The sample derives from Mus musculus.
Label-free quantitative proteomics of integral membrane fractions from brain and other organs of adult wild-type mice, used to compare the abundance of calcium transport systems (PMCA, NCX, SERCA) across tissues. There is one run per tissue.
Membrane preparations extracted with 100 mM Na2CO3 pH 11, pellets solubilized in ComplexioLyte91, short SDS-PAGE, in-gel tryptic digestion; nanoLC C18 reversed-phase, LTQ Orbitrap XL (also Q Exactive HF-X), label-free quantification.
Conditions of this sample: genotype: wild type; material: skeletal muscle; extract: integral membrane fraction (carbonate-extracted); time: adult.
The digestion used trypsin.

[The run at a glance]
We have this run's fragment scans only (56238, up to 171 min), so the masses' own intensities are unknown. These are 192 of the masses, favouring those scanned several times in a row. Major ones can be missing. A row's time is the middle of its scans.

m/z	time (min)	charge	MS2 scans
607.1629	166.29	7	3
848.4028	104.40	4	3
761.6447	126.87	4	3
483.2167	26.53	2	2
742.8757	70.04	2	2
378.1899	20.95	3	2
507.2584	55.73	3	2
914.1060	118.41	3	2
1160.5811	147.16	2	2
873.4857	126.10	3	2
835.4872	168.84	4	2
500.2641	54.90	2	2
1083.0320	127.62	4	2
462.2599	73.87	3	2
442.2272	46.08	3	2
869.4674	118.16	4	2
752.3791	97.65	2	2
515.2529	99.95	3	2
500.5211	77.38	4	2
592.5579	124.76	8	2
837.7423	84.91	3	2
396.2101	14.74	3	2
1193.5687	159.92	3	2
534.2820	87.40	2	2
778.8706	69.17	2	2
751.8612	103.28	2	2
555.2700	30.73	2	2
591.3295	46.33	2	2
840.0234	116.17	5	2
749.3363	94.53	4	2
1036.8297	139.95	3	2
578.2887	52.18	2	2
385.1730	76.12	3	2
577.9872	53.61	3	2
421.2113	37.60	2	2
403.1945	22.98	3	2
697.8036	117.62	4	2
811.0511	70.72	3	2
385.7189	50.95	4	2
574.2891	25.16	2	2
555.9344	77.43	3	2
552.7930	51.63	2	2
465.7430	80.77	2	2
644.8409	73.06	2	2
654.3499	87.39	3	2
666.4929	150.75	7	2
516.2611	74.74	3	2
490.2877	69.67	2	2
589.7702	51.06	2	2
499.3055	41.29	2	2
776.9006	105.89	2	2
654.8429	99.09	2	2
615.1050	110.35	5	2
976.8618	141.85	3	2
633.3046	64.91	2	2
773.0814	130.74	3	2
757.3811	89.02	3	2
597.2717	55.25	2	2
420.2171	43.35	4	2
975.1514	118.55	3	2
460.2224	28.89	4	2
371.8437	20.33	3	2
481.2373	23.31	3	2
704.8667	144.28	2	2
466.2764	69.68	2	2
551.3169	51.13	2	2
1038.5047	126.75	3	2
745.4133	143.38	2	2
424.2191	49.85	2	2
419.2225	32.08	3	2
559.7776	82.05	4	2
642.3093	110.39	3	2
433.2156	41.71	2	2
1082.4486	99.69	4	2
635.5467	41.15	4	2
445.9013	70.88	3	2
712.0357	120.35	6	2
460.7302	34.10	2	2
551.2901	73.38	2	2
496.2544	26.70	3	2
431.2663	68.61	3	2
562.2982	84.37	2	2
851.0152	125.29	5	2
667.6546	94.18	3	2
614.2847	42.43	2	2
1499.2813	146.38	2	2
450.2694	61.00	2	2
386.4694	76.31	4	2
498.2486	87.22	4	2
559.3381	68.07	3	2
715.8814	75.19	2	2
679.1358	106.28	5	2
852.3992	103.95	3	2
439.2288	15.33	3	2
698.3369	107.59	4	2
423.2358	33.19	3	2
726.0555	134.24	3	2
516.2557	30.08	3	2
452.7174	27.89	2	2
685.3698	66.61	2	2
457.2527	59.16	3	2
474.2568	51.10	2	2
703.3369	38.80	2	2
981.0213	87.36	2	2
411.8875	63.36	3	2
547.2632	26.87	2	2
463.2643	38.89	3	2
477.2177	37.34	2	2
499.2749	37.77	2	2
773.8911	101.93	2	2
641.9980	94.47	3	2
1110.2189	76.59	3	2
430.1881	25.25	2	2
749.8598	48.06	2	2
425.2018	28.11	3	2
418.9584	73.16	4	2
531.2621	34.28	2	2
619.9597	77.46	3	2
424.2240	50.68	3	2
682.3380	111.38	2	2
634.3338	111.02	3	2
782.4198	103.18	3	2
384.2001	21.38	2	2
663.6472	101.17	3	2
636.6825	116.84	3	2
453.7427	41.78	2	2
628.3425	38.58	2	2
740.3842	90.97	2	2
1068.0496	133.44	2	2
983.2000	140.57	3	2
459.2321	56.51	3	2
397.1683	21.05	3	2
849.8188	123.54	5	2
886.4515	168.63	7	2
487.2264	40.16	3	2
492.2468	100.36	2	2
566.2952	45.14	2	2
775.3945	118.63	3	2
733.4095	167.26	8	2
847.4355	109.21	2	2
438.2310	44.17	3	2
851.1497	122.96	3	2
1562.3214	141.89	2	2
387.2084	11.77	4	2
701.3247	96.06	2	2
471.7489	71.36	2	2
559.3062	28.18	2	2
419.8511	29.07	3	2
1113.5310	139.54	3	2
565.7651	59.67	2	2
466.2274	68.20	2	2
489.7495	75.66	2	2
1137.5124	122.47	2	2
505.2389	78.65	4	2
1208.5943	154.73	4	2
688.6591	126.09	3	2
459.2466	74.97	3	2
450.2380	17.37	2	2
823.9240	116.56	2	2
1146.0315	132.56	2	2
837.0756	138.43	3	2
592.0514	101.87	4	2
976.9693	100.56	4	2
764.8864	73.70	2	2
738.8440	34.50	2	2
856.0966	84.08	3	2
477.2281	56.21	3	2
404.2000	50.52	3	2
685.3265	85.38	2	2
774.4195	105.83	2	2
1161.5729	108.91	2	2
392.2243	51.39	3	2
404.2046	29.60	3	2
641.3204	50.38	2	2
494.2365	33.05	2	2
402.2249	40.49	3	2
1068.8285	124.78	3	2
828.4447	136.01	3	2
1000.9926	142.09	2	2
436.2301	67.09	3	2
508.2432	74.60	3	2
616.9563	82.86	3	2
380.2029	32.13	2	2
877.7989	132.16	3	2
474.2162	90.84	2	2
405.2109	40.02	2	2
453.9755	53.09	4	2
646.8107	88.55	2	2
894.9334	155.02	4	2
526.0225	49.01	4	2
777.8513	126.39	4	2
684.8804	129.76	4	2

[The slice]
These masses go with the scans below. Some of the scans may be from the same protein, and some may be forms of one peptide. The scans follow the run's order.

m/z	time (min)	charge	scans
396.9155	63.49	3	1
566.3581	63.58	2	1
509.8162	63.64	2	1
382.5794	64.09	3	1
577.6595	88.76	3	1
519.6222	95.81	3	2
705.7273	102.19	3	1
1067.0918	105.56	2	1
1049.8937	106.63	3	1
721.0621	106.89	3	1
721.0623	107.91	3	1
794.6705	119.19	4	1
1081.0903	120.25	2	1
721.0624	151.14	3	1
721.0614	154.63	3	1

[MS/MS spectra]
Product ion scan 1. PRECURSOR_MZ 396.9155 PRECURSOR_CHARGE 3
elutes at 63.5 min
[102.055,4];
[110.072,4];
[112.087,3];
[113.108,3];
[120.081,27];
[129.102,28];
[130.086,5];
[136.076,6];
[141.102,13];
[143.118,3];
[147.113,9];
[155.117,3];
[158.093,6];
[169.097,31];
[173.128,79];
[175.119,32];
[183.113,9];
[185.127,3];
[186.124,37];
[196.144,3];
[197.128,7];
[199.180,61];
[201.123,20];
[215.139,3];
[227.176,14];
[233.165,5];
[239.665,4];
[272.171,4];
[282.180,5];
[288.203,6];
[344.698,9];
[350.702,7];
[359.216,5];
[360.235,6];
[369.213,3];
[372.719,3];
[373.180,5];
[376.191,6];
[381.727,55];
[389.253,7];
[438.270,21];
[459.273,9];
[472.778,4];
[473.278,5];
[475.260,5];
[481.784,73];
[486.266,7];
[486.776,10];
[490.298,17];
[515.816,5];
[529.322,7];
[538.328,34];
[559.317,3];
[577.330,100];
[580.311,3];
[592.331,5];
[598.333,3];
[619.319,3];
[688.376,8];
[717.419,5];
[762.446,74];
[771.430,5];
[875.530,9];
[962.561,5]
Putative IDs:
1. ILSIK(+57.02)STTLR (0.90)
Identified fragments:
  112.09 immonium R-17
  158.09 y1-17
  173.13 int. LS-28
  175.12 y1
  183.11 int. LS-18
  186.12 y3-18^2
  197.13 int. TL-18
  199.18 a2
  201.12 int. LS
  215.14 int. TL
  227.18 b2
  288.20 y2
  372.72 y6-18^2
  381.73 y6^2
  389.25 y3
  438.27 y7^2
  472.78 y8-18^2
  473.28 y8-18^2 iso1
  481.78 y8^2
  490.30 y4
  529.32 y9-18^2
  538.33 y9^2
  559.32 y5-18
  577.33 y5
  762.45 y6
  875.53 y7
  962.56 y8

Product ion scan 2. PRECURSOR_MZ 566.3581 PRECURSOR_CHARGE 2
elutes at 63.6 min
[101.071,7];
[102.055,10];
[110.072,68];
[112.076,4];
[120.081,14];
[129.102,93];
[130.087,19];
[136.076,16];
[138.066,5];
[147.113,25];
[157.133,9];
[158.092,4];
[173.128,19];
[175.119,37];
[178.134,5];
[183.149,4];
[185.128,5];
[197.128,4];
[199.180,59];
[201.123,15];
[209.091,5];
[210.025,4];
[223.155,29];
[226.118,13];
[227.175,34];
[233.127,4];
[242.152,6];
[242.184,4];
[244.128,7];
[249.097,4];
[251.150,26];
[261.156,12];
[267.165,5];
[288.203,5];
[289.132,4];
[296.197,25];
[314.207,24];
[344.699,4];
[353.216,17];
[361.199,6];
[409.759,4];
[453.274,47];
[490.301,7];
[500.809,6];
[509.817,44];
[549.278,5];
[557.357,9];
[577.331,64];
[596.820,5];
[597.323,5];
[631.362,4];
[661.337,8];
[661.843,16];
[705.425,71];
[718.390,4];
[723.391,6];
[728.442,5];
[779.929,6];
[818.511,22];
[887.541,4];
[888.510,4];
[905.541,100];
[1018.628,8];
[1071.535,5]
Compared with scan 1, this peptide measures about 57.02 Da lighter. Shared peaks include scan 1's b2, y1, y2, y4 and y5. Shifted by that mass, divided by the ion's charge: that scan's y6 to 705.43, y6^2 to 353.22, y7 to 818.51, y7^2 to 409.76, y8 to 905.54.
Putative IDs:
1. ILSIKSTTLR (0.99)
Identified fragments:
  158.09 y1-17
  173.13 int. LS-28
  175.12 y1
  199.18 a2
  201.12 int. LS
  227.18 b2
  288.20 y2
  296.20 b3-18
  314.21 b3
  344.70 y6-17^2
  353.22 y6^2
  409.76 y7^2
  453.27 y8^2
  490.30 y4
  500.81 y9-18^2
  509.82 y9^2
  557.36 prec-18^2
  577.33 y5
  705.43 y6
  818.51 y7
  888.51 y8-17
  905.54 y8
  1018.63 y9

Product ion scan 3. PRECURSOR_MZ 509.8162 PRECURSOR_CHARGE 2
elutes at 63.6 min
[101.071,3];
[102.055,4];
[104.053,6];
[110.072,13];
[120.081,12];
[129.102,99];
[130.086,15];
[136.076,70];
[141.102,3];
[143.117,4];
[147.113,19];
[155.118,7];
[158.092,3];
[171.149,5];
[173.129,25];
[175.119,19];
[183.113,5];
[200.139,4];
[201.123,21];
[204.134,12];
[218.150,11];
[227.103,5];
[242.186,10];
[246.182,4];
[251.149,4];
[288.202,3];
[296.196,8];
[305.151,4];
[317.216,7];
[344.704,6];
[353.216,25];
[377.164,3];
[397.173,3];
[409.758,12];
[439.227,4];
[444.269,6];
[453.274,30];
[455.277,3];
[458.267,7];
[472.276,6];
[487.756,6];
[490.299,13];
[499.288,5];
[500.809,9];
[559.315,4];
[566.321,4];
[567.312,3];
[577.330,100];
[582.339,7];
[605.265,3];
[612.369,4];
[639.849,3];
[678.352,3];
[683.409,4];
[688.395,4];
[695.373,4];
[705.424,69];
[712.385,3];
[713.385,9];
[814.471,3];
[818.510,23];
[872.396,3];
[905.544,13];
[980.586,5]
Relative to scan 2, the neutral mass is about 113.08 Da lighter. Recurring here: that scan's y4, y5, y6, y6^2, y7, y7^2, y8 and y8^2. Shifted by that mass: scan 2's b3 to 201.12 (b2 here).
Putative IDs:
1. LSIKSTTLR (0.99)
Identified fragments:
  158.09 y1-17
  173.13 a2
  175.12 y1
  183.11 b2-18
  201.12 b2
  242.19 int. IK
  288.20 y2
  296.20 b3-18
  344.70 y6-17^2
  353.22 y6^2
  409.76 y7^2
  444.27 y8-18^2
  453.27 y8^2
  490.30 y4
  500.81 prec-18^2
  559.32 y5-18
  577.33 y5
  612.37 b6-18
  688.40 y6-17
  705.42 y6
  818.51 y7
  905.54 y8

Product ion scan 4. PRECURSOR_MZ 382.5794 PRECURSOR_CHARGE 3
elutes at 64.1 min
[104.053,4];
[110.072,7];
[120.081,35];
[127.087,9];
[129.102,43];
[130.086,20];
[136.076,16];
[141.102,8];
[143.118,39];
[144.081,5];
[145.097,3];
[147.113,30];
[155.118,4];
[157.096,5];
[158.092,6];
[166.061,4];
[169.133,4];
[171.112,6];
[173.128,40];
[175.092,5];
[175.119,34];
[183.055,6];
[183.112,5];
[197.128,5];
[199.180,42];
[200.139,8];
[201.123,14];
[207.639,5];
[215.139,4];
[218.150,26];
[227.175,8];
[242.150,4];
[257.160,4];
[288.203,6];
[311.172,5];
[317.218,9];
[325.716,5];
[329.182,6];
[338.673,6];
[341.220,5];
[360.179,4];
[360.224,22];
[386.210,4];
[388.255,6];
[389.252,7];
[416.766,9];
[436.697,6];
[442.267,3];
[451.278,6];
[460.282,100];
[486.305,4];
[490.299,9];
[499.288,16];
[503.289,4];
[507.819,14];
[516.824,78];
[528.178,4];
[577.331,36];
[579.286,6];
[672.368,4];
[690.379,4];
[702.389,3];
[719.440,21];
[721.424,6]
Against scan 2, the neutral mass is about 14.01 Da heavier. Recurring here: that scan's b2, y1, y2, y4 and y5. Moved by the same mass, divided by the ion's charge: that scan's y6 to 719.44, y6^2 to 360.22, y7^2 to 416.77, y8^2 to 460.28, y9^2 to 516.82.
Putative IDs:
1. ILSIK(+14.02)STTLR (0.90)
Identified fragments:
  158.09 y1-17
  173.13 int. LS-28
  175.12 y1
  183.11 int. LS-18
  197.13 int. TL-18
  199.18 a2
  201.12 int. LS
  215.14 int. TL
  227.18 b2
  288.20 y2
  360.22 y6^2
  389.25 y3
  416.77 y7^2
  451.28 y8-18^2
  460.28 y8^2
  490.30 y4
  507.82 y9-18^2
  516.82 y9^2
  577.33 y5
  719.44 y6

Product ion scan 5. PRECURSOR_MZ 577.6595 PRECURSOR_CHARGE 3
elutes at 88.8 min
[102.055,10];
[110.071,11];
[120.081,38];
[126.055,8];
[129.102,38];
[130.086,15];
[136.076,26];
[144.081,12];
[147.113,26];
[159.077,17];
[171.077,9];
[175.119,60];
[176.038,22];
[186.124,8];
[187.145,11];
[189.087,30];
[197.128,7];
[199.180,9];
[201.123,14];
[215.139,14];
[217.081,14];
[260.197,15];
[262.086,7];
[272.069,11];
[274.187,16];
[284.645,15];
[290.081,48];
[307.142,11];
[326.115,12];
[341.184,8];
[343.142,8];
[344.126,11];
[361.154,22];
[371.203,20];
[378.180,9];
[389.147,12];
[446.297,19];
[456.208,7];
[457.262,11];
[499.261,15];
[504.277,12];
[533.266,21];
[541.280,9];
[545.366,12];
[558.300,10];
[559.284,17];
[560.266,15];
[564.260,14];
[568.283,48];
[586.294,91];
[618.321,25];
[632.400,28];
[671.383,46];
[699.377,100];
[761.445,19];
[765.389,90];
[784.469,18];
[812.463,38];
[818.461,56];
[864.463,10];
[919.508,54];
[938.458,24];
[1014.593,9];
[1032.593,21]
Putative IDs:
1. RVDQSILTGESVSVIK (0.99)
Identified fragments:
  102.06 immonium E
  120.08 b2-17^2
  129.10 y1-18
  130.09 y1-17
  147.11 y1
  159.08 int. TG
  189.09 int. ES-28
  201.12 int. SI
  215.14 y4-17^2
  217.08 int. ES
  260.20 y2
  284.65 b5-18^2
  341.18 b6-18^2
  371.20 b3
  446.30 y4
  457.26 b8^2
  499.26 b4
  541.28 b10-18^2
  545.37 y5
  558.30 a5
  568.28 b5-18
  586.29 b5
  632.40 y6
  671.38 a6
  699.38 b6
  761.45 y7
  784.47 a7
  812.46 b7
  818.46 y8
  919.51 y9
  1032.59 y10

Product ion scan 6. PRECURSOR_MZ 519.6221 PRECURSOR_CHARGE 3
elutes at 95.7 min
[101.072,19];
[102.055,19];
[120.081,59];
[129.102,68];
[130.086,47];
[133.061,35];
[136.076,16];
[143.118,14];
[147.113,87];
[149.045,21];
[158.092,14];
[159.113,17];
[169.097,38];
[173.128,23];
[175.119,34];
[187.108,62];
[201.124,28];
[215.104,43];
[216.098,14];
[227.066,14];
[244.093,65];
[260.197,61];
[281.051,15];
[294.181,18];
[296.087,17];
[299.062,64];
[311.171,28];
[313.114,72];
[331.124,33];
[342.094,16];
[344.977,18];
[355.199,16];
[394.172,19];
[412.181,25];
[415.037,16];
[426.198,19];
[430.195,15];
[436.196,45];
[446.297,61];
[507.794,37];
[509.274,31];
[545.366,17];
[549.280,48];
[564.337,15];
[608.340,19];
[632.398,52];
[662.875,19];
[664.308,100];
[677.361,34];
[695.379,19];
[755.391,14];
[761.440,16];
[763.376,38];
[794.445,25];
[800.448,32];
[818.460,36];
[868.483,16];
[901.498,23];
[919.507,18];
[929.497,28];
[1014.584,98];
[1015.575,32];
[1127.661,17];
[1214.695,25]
Relative to scan 5, the neutral mass is about 174.11 Da lighter. Recurring here: scan 5's y1, y2, y4, y5, y6, y7 and y8.
Putative IDs:
1. VDQSILT(-18.01)GESVSVIK (0.65)
2. VDQS(-18.01)ILTGESVSVIK (0.15)
3. anything else (0.20)
The peaks do not settle the modification site.
Identified fragments (top candidate):
  101.07 immonium Q
  102.06 immonium E
  129.10 y1-18
  130.09 y1-17
  147.11 y1
  187.11 a2
  215.10 b2
  260.20 y2
  313.11 int. DQS-18
  331.12 int. DQS
  412.18 b4-18
  430.20 b4
  446.30 y4
  507.79 y10^2
  545.37 y5
  564.34 y11^2
  632.40 y6
  662.88 y13-18^2
  761.44 y7
  800.45 y8-18
  818.46 y8
  901.50 y9
  1014.58 y10
  1127.66 y11
  1214.70 y12

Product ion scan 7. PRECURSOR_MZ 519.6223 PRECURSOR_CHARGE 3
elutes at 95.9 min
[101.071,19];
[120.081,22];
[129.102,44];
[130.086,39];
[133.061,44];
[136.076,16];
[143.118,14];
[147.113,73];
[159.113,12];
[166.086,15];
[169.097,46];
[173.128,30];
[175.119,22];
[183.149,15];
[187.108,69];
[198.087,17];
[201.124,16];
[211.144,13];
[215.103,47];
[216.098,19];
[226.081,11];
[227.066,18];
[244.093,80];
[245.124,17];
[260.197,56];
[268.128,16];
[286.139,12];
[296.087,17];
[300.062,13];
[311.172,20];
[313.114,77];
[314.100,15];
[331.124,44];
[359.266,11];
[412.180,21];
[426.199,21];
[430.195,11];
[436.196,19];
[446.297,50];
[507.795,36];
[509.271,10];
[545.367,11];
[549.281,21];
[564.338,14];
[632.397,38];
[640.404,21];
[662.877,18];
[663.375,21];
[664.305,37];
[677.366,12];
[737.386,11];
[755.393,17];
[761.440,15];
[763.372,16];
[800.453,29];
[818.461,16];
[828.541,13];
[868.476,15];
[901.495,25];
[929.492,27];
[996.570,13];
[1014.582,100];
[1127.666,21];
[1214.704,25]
Putative IDs: no reliable match

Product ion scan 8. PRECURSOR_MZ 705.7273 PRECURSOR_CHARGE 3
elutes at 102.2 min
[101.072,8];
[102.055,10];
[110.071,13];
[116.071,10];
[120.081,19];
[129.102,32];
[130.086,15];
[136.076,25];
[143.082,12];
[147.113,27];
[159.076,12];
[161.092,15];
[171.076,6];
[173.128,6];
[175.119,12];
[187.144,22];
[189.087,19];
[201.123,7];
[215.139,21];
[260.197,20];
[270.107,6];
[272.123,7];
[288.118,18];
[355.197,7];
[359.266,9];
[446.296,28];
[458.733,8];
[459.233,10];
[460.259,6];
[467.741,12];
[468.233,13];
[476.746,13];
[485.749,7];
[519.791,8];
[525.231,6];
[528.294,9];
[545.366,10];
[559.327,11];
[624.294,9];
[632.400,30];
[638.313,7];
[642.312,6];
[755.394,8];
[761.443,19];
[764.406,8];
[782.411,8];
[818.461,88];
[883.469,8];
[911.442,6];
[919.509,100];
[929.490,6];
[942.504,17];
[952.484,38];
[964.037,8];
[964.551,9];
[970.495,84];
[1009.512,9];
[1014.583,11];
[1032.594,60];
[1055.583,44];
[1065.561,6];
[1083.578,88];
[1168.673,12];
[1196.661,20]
Against scan 5, the neutral mass is about 384.20 Da heavier. Recurring here: scan 5's y2, y4, y5, y6, y7, y8, y9 and y10. Shifted by that mass: scan 5's b4 to 883.47 (b8 here), b5 to 970.50 (b9 here), b6 to 1083.58 (b10 here), b7 to 1196.66 (b11 here).
Putative IDs:
1. STTLRVD(-18.01)QSILTGESVSVIK (0.80)
2. STT(-18.01)LRVDQSILTGESVSVIK (0.05)
3. anything else (0.15)
The peaks do not settle the modification site.
Identified fragments (top candidate):
  101.07 immonium Q
  102.06 immonium E
  129.10 y1-18
  130.09 y1-17
  147.11 y1
  159.08 int. TG
  161.09 a2
  171.08 b2-18
  173.13 int. SI-28
  189.09 b2
  201.12 int. SI
  215.14 y4-17^2
  260.20 y2
  270.11 int. TGE-18
  272.12 b3-18
  288.12 int. TGE
  359.27 y3
  446.30 y4
  460.26 y9^2
  476.75 b9-18^2
  485.75 b9^2
  545.37 y5
  559.33 b5
  632.40 y6
  761.44 y7
  818.46 y8
  883.47 b8
  919.51 y9
  942.50 a9
  952.48 b9-18
  964.04 y18^2
  970.50 b9
  1014.58 y19^2
  1032.59 y10
  1055.58 a10
  1065.56 b10-18
  1083.58 b10
  1168.67 a11
  1196.66 b11

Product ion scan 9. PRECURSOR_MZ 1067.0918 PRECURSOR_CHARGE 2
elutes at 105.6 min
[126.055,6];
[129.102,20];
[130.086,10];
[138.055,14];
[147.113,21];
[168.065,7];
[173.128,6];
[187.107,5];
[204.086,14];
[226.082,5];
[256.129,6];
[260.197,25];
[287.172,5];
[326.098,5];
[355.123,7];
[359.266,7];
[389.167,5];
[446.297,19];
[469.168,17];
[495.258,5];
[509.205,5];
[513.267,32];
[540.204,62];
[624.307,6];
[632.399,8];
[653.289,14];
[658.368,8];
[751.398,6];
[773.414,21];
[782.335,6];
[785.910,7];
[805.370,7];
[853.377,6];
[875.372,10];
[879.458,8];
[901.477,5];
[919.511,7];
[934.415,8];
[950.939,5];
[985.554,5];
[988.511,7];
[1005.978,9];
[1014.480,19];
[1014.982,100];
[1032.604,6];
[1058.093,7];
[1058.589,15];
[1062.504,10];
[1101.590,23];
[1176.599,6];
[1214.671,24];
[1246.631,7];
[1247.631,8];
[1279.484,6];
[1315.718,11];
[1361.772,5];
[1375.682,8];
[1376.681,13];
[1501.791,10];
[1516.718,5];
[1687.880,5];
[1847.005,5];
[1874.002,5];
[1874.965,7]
Against scan 5, this peptide measures about 402.21 Da heavier. Shared peaks include scan 5's y1, y2, y4, y6, y9 and y10. Moved by the same mass: scan 5's b3 to 773.41 (b7 here), b4 to 901.48 (b8 here), b5 to 988.51 (b9 here), b6 to 1101.59 (b10 here), b7 to 1214.67 (b11 here).
Putative IDs:
1. STTLRVDQSILTGESVSVIK (0.99)
Identified fragments:
  129.10 y1-18
  130.09 y1-17
  147.11 y1
  260.20 y2
  359.27 y3
  446.30 y4
  632.40 y6
  658.37 b12^2
  751.40 b14^2
  773.41 b7
  785.91 b15-18^2
  879.46 b17-17^2
  901.48 b8
  919.51 y9
  988.51 b9
  1032.60 y10
  1058.09 prec-18^2
  1058.59 prec-17^2
  1101.59 b10
  1214.67 b11
  1315.72 b12
  1501.79 b14
  1687.88 b16
  1874.00 b18

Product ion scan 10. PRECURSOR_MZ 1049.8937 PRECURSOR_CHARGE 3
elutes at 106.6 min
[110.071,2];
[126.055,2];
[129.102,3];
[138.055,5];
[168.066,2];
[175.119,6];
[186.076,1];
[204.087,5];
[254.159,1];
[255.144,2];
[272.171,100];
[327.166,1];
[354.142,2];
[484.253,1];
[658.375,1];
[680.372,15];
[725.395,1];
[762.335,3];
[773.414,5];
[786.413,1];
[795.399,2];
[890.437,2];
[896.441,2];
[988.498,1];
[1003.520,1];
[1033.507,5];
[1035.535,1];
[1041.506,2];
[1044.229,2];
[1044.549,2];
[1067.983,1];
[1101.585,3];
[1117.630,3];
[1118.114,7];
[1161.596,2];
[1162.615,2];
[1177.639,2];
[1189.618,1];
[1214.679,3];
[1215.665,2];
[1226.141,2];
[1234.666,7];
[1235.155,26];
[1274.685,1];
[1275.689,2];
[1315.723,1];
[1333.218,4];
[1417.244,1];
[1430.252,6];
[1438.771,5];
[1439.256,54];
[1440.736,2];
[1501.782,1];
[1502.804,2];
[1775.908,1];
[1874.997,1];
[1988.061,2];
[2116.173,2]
Relative to scan 9, the neutral mass is about 1014.49 Da heavier. The peaks in common include that scan's b7, b9, b10, b11, b12 and b14. Shifted by that mass: that scan's y1 to 1161.60 (y10 here), y2 to 1274.69 (y11 here).
Putative IDs:
1. STTLRVDQSILTGESVSVIKHTDPVPDPR (0.99)
Identified fragments:
  110.07 immonium H
  175.12 y1
  254.16 y2-18
  255.14 y2-17
  272.17 y2
  354.14 int. HTD
  484.25 y4
  658.38 b6
  680.37 y6
  773.41 b7
  786.41 b15-17^2
  795.40 y7
  896.44 y8
  988.50 b9
  1033.51 y9
  1044.23 prec-17^3
  1101.59 b10
  1117.63 b21-18^2
  1118.11 b21-17^2
  1161.60 y10
  1214.68 b11
  1226.14 b23-17^2
  1234.67 b23^2
  1274.69 y11
  1275.69 y11 iso1
  1315.72 b12
  1430.25 b27-17^2
  1438.77 b27^2
  1501.78 b14
  1775.91 y16

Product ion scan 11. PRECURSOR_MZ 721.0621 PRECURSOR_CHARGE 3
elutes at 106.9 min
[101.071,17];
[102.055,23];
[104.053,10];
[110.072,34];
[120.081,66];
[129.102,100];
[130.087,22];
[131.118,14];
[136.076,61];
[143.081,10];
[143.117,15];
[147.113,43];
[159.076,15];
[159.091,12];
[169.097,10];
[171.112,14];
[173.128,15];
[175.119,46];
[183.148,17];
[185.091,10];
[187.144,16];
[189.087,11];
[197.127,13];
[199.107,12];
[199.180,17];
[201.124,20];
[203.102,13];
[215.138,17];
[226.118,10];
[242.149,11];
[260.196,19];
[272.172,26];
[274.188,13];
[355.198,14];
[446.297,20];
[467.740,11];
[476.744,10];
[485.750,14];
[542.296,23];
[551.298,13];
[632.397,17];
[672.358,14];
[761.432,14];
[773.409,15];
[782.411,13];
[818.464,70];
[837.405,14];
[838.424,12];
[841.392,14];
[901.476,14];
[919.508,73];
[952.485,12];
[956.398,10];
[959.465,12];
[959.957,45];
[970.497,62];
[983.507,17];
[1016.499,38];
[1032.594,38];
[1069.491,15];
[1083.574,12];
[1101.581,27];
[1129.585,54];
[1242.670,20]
Compared with scan 9, the neutral mass is about 28.00 Da heavier. Shared peaks include that scan's b7, b8, y1, y2, y4, y6, y9 and y10. Moved by the same mass, divided by the ion's charge: scan 9's b9 to 1016.50, b10 to 1129.59, b11 to 1242.67, b12^2 to 672.36.
Putative IDs:
1. STTLRVDQS(+27.99)ILTGESVSVIK (0.90)
Identified fragments:
  101.07 immonium Q
  102.06 immonium E
  129.10 y1-18
  130.09 y1-17
  147.11 y1
  189.09 b2
  215.14 y4-17^2
  260.20 y2
  446.30 y4
  542.30 b5-17
  632.40 y6
  672.36 b12^2
  761.43 y7
  773.41 b7
  818.46 y8
  901.48 b8
  919.51 y9
  1016.50 b9
  1032.59 y10
  1101.58 a10
  1129.59 b10
  1242.67 b11

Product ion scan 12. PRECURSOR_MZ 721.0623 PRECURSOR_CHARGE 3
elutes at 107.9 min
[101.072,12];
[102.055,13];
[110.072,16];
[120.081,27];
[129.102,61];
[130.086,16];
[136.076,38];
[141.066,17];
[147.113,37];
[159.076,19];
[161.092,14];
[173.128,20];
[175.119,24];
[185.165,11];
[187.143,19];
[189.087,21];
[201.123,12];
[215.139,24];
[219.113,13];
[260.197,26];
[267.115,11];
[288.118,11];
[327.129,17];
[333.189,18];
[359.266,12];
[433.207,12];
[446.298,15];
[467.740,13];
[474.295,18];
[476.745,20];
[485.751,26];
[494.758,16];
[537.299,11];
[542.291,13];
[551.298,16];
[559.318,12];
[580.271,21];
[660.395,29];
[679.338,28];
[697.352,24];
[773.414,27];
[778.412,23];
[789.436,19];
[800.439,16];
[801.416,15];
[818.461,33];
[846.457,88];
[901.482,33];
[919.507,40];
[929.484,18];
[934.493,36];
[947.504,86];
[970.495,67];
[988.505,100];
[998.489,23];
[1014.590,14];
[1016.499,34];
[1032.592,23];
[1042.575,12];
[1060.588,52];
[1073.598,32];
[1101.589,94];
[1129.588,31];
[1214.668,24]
Same precursor as scan 11. A modification may sit on another residue here, which would move the fragments between the two sites. The peaks in common include scan 11's b2, b7, y1, y2 and y4.
Putative IDs:
1. STTLRVDQSILTGES(+27.99)VSVIK (0.55)
2. STTLRVDQSILTGESVS(+27.99)VIK (0.35)
The peaks do not settle the modification site.
Identified fragments (top candidate):
  101.07 immonium Q
  102.06 immonium E
  129.10 y1-18
  130.09 y1-17
  141.07 int. TG-18
  147.11 y1
  159.08 int. TG
  161.09 a2
  173.13 int. SI-28
  189.09 b2
  201.12 int. SI
  215.14 y4-17^2
  260.20 y2
  288.12 int. TGE
  359.27 y3
  446.30 y4
  485.75 b9-18^2
  494.76 b9^2
  542.29 b5-17
  551.30 b10^2
  559.32 b5
  660.40 y6
  773.41 b7
  789.44 y7
  846.46 y8
  947.50 y9
  970.50 b9-18
  988.51 b9
  1042.58 y10-18
  1060.59 y10
  1073.60 a10
  1101.59 b10
  1214.67 b11

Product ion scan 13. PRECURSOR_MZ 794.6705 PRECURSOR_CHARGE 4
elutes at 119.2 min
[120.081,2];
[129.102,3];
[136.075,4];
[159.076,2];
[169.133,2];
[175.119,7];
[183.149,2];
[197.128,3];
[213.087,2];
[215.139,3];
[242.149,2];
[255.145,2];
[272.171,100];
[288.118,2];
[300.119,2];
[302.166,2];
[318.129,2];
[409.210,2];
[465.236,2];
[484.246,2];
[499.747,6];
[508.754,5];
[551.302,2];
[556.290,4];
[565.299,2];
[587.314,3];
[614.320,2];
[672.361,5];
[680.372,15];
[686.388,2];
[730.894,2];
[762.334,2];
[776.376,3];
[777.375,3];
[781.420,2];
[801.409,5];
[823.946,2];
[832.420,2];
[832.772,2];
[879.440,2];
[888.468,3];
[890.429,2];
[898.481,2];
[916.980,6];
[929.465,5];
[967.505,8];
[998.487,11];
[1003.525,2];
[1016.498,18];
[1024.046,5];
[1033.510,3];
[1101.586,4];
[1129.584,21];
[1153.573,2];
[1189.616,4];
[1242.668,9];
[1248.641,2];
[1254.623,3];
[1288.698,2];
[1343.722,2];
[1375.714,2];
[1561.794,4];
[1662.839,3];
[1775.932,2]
Relative to scan 10, this peptide measures about 27.99 Da heavier. Shared peaks include scan 10's y1, y2, y4, y6, y9 and y16. Shifted by that mass: scan 10's b7 to 801.41, b9 to 1016.50, b10 to 1129.58, b11 to 1242.67, b12 to 1343.72.
Putative IDs:
1. (+27.99)-STTLRVDQSILTGESVSVIKHTDPVPDPR (0.75)
2. S(+27.99)TTLRVDQSILTGESVSVIKHTDPVPDPR (0.05)
3. anything else (0.20)
The peaks do not settle the modification site.
Identified fragments (top candidate):
  159.08 int. TG
  169.13 int. PV-28
  175.12 y1
  197.13 int. PV
  213.09 int. DP
  215.14 int. TL
  255.15 y2-17
  272.17 y2
  288.12 int. TGE
  300.12 b3-18
  318.13 b3
  409.21 int. DPVP
  465.24 b8^2
  484.25 y4
  499.75 b9-18^2
  508.75 b9^2
  556.29 b10-18^2
  565.30 b10^2
  587.31 b5
  672.36 b12^2
  680.37 y6
  686.39 b6
  730.89 y13^2
  801.41 b7
  823.95 y15^2
  832.77 b23^3
  888.47 y16^2
  916.98 y17^2
  929.47 b8
  967.51 y18^2
  998.49 b9-18
  1016.50 b9
  1024.05 y19^2
  1033.51 y9
  1101.59 a10
  1129.58 b10
  1242.67 b11
  1248.64 b23^2
  1343.72 b12
  1775.93 y16

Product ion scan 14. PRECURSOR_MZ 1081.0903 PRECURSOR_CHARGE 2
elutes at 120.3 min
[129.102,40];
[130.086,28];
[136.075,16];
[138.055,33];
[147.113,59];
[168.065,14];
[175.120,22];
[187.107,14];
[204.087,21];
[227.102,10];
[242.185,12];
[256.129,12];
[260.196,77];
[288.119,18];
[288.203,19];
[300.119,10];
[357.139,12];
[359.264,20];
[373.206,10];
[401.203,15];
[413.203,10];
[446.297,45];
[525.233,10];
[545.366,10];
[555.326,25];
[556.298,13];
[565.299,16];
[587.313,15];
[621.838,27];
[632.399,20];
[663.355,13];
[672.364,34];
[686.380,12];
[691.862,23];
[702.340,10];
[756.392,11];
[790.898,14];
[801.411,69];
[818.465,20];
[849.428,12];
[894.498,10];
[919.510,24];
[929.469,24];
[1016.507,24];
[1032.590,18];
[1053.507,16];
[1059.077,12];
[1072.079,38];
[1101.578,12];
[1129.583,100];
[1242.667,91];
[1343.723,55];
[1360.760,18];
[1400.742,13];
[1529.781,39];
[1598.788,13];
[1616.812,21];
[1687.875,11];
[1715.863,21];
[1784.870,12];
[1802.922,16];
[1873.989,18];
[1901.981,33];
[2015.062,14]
Putative IDs:
1. S(+27.99)TTLRVDQSILTGESVSVIK (0.30)
2. (+27.99)-STTLRVDQSILTGESVSVIK (0.20)
3. STT(+27.99)LRVDQSILTGESVSVIK (0.20)
4. ST(+27.99)TLRVDQSILTGESVSVIK (0.15)
The peaks do not settle the modification site.
Identified fragments (top candidate):
  129.10 y1-18
  130.09 y1-17
  147.11 y1
  187.11 int. SV
  242.19 y2-18
  260.20 y2
  288.12 int. TGE
  300.12 b3-18
  359.26 y3
  373.21 int. SVSV
  401.20 int. LTGE
  413.20 b4-18
  446.30 y4
  545.37 y5
  556.30 b10-18^2
  565.30 b10^2
  587.31 b5
  621.84 b11^2
  632.40 y6
  663.36 b12-18^2
  672.36 b12^2
  686.38 b6
  691.86 b13-18^2
  756.39 b14-18^2
  801.41 b7
  818.47 y8
  849.43 b16-18^2
  919.51 y9
  929.47 b8
  1016.51 b9
  1032.59 y10
  1072.08 prec-18^2
  1129.58 b10
  1242.67 b11
  1343.72 b12
  1360.76 y13
  1400.74 b13
  1529.78 b14
  1598.79 b15-18
  1616.81 b15
  1687.88 a16
  1715.86 b16
  1802.92 b17
  1873.99 a18
  1901.98 b18
  2015.06 b19

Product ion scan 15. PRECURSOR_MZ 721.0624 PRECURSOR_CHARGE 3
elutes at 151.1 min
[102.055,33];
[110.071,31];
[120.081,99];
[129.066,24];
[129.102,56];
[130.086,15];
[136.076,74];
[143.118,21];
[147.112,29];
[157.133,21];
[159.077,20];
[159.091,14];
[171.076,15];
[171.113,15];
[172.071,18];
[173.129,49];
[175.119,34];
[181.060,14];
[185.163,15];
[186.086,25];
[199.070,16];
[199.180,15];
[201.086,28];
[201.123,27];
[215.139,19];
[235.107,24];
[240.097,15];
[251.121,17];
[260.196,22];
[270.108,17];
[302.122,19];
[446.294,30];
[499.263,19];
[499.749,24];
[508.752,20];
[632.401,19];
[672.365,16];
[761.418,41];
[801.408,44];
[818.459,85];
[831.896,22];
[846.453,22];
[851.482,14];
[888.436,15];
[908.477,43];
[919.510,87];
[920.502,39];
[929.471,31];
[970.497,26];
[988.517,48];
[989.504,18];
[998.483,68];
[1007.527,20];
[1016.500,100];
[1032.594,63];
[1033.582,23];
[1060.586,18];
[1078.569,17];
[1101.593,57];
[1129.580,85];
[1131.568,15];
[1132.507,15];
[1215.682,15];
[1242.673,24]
Putative IDs:
1. (+27.99)-STTLRVDQSILTGESVSVIK (0.30)
2. S(+27.99)TTLRVDQSILTGESVSVIK (0.20)
3. STT(+27.99)LRVDQSILTGESVSVIK (0.15)
4. ST(+27.99)TLRVDQSILTGESVSVIK (0.10)
5. anything else (0.25)
The peaks do not settle the modification site.
Identified fragments (top candidate):
  102.06 immonium E
  129.10 y1-18
  130.09 y1-17
  147.11 y1
  159.08 int. TG
  173.13 int. SI-28
  199.07 b2-18
  201.12 int. SI
  215.14 y4-17^2
  260.20 y2
  446.29 y4
  499.26 int. RVDQ
  499.75 b9-18^2
  508.75 b9^2
  632.40 y6
  672.37 b12^2
  801.41 b7
  818.46 y8
  919.51 y9
  929.47 b8
  998.48 b9-18
  1016.50 b9
  1032.59 y10
  1101.59 a10
  1129.58 b10
  1215.68 y12-17
  1242.67 b11

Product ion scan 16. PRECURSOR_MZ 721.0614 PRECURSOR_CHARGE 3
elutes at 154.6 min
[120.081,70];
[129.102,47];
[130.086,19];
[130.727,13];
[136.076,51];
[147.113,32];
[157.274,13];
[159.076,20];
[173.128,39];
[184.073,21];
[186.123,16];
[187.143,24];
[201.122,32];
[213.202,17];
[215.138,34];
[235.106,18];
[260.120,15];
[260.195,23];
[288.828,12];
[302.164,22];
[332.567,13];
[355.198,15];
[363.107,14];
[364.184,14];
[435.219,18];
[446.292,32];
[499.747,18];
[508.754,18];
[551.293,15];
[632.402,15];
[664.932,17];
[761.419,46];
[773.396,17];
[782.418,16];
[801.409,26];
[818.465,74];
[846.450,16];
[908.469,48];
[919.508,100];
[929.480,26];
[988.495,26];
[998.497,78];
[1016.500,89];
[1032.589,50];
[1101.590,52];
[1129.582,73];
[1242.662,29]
Putative IDs:
1. (+27.99)-STTLRVDQSILTGESVSVIK (0.25)
2. S(+27.99)TTLRVDQSILTGESVSVIK (0.25)
3. STT(+27.99)LRVDQSILTGESVSVIK (0.15)
4. ST(+27.99)TLRVDQSILTGESVSVIK (0.15)
5. anything else (0.20)
The peaks do not settle the modification site.
Identified fragments (top candidate):
  129.10 y1-18
  130.09 y1-17
  147.11 y1
  159.08 int. TG
  173.13 int. SI-28
  201.12 int. SI
  215.14 y4-17^2
  260.20 y2
  446.29 y4
  499.75 b9-18^2
  508.75 b9^2
  632.40 y6
  801.41 b7
  818.47 y8
  919.51 y9
  929.48 b8
  998.50 b9-18
  1016.50 b9
  1032.59 y10
  1101.59 a10
  1129.58 b10
  1242.66 b11

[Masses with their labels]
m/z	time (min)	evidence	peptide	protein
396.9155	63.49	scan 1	ILSIK(+57.02)STTLR	Atp2a1
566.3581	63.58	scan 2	ILSIKSTTLR	Atp2a1
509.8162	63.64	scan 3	LSIKSTTLR	Atp2a1
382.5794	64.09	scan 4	ILSIK(+14.02)STTLR	Atp2a1
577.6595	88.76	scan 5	RVDQSILTGESVSVIK	Atp2a1 (or a close relative)
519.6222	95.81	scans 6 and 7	VDQSILT(-18.01)GESVSVIK (uncertain)	Atp2a1 (or a close relative), if the peptide is right
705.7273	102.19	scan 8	STTLRVD(-18.01)QSILTGESVSVIK (site uncertain)	Atp2a1 (or a close relative)
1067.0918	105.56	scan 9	STTLRVDQSILTGESVSVIK	Atp2a1 (or a close relative)
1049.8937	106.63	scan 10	STTLRVDQSILTGESVSVIKHTDPVPDPR	Atp2a1 (or a close relative)
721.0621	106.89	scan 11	STTLRVDQS(+27.99)ILTGESVSVIK	Atp2a1 (or a close relative)
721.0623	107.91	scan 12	STTLRVDQSILTGES(+27.99)VSVIK (site uncertain)	Atp2a1 (or a close relative)
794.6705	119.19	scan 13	(+27.99)-STTLRVDQSILTGESVSVIKHTDPVPDPR (uncertain)	Atp2a1 (or a close relative), if the peptide is right
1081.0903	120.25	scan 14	S(+27.99)TTLRVDQSILTGESVSVIK (site uncertain)	Atp2a1 (or a close relative)
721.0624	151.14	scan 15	(+27.99)-STTLRVDQSILTGESVSVIK (only a guess)	Atp2a1 (or a close relative), if the peptide is right
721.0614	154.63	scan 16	(+27.99)-STTLRVDQSILTGESVSVIK (only a guess)	Atp2a1 (or a close relative), if the peptide is right

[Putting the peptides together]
- Scans 1, 2, 3, 4, 5, 8, 9, 10, 11, 12 and 14: 5 peptides of Sarcoplasmic/endoplasmic reticulum calcium ATPase 1 (Atp2a1, Q8R429). These scans cover residues 165-198 of its 994 residues. 3 of the peptides could also come from a close relative. Scans 6, 13, 15 and 16 may belong here too.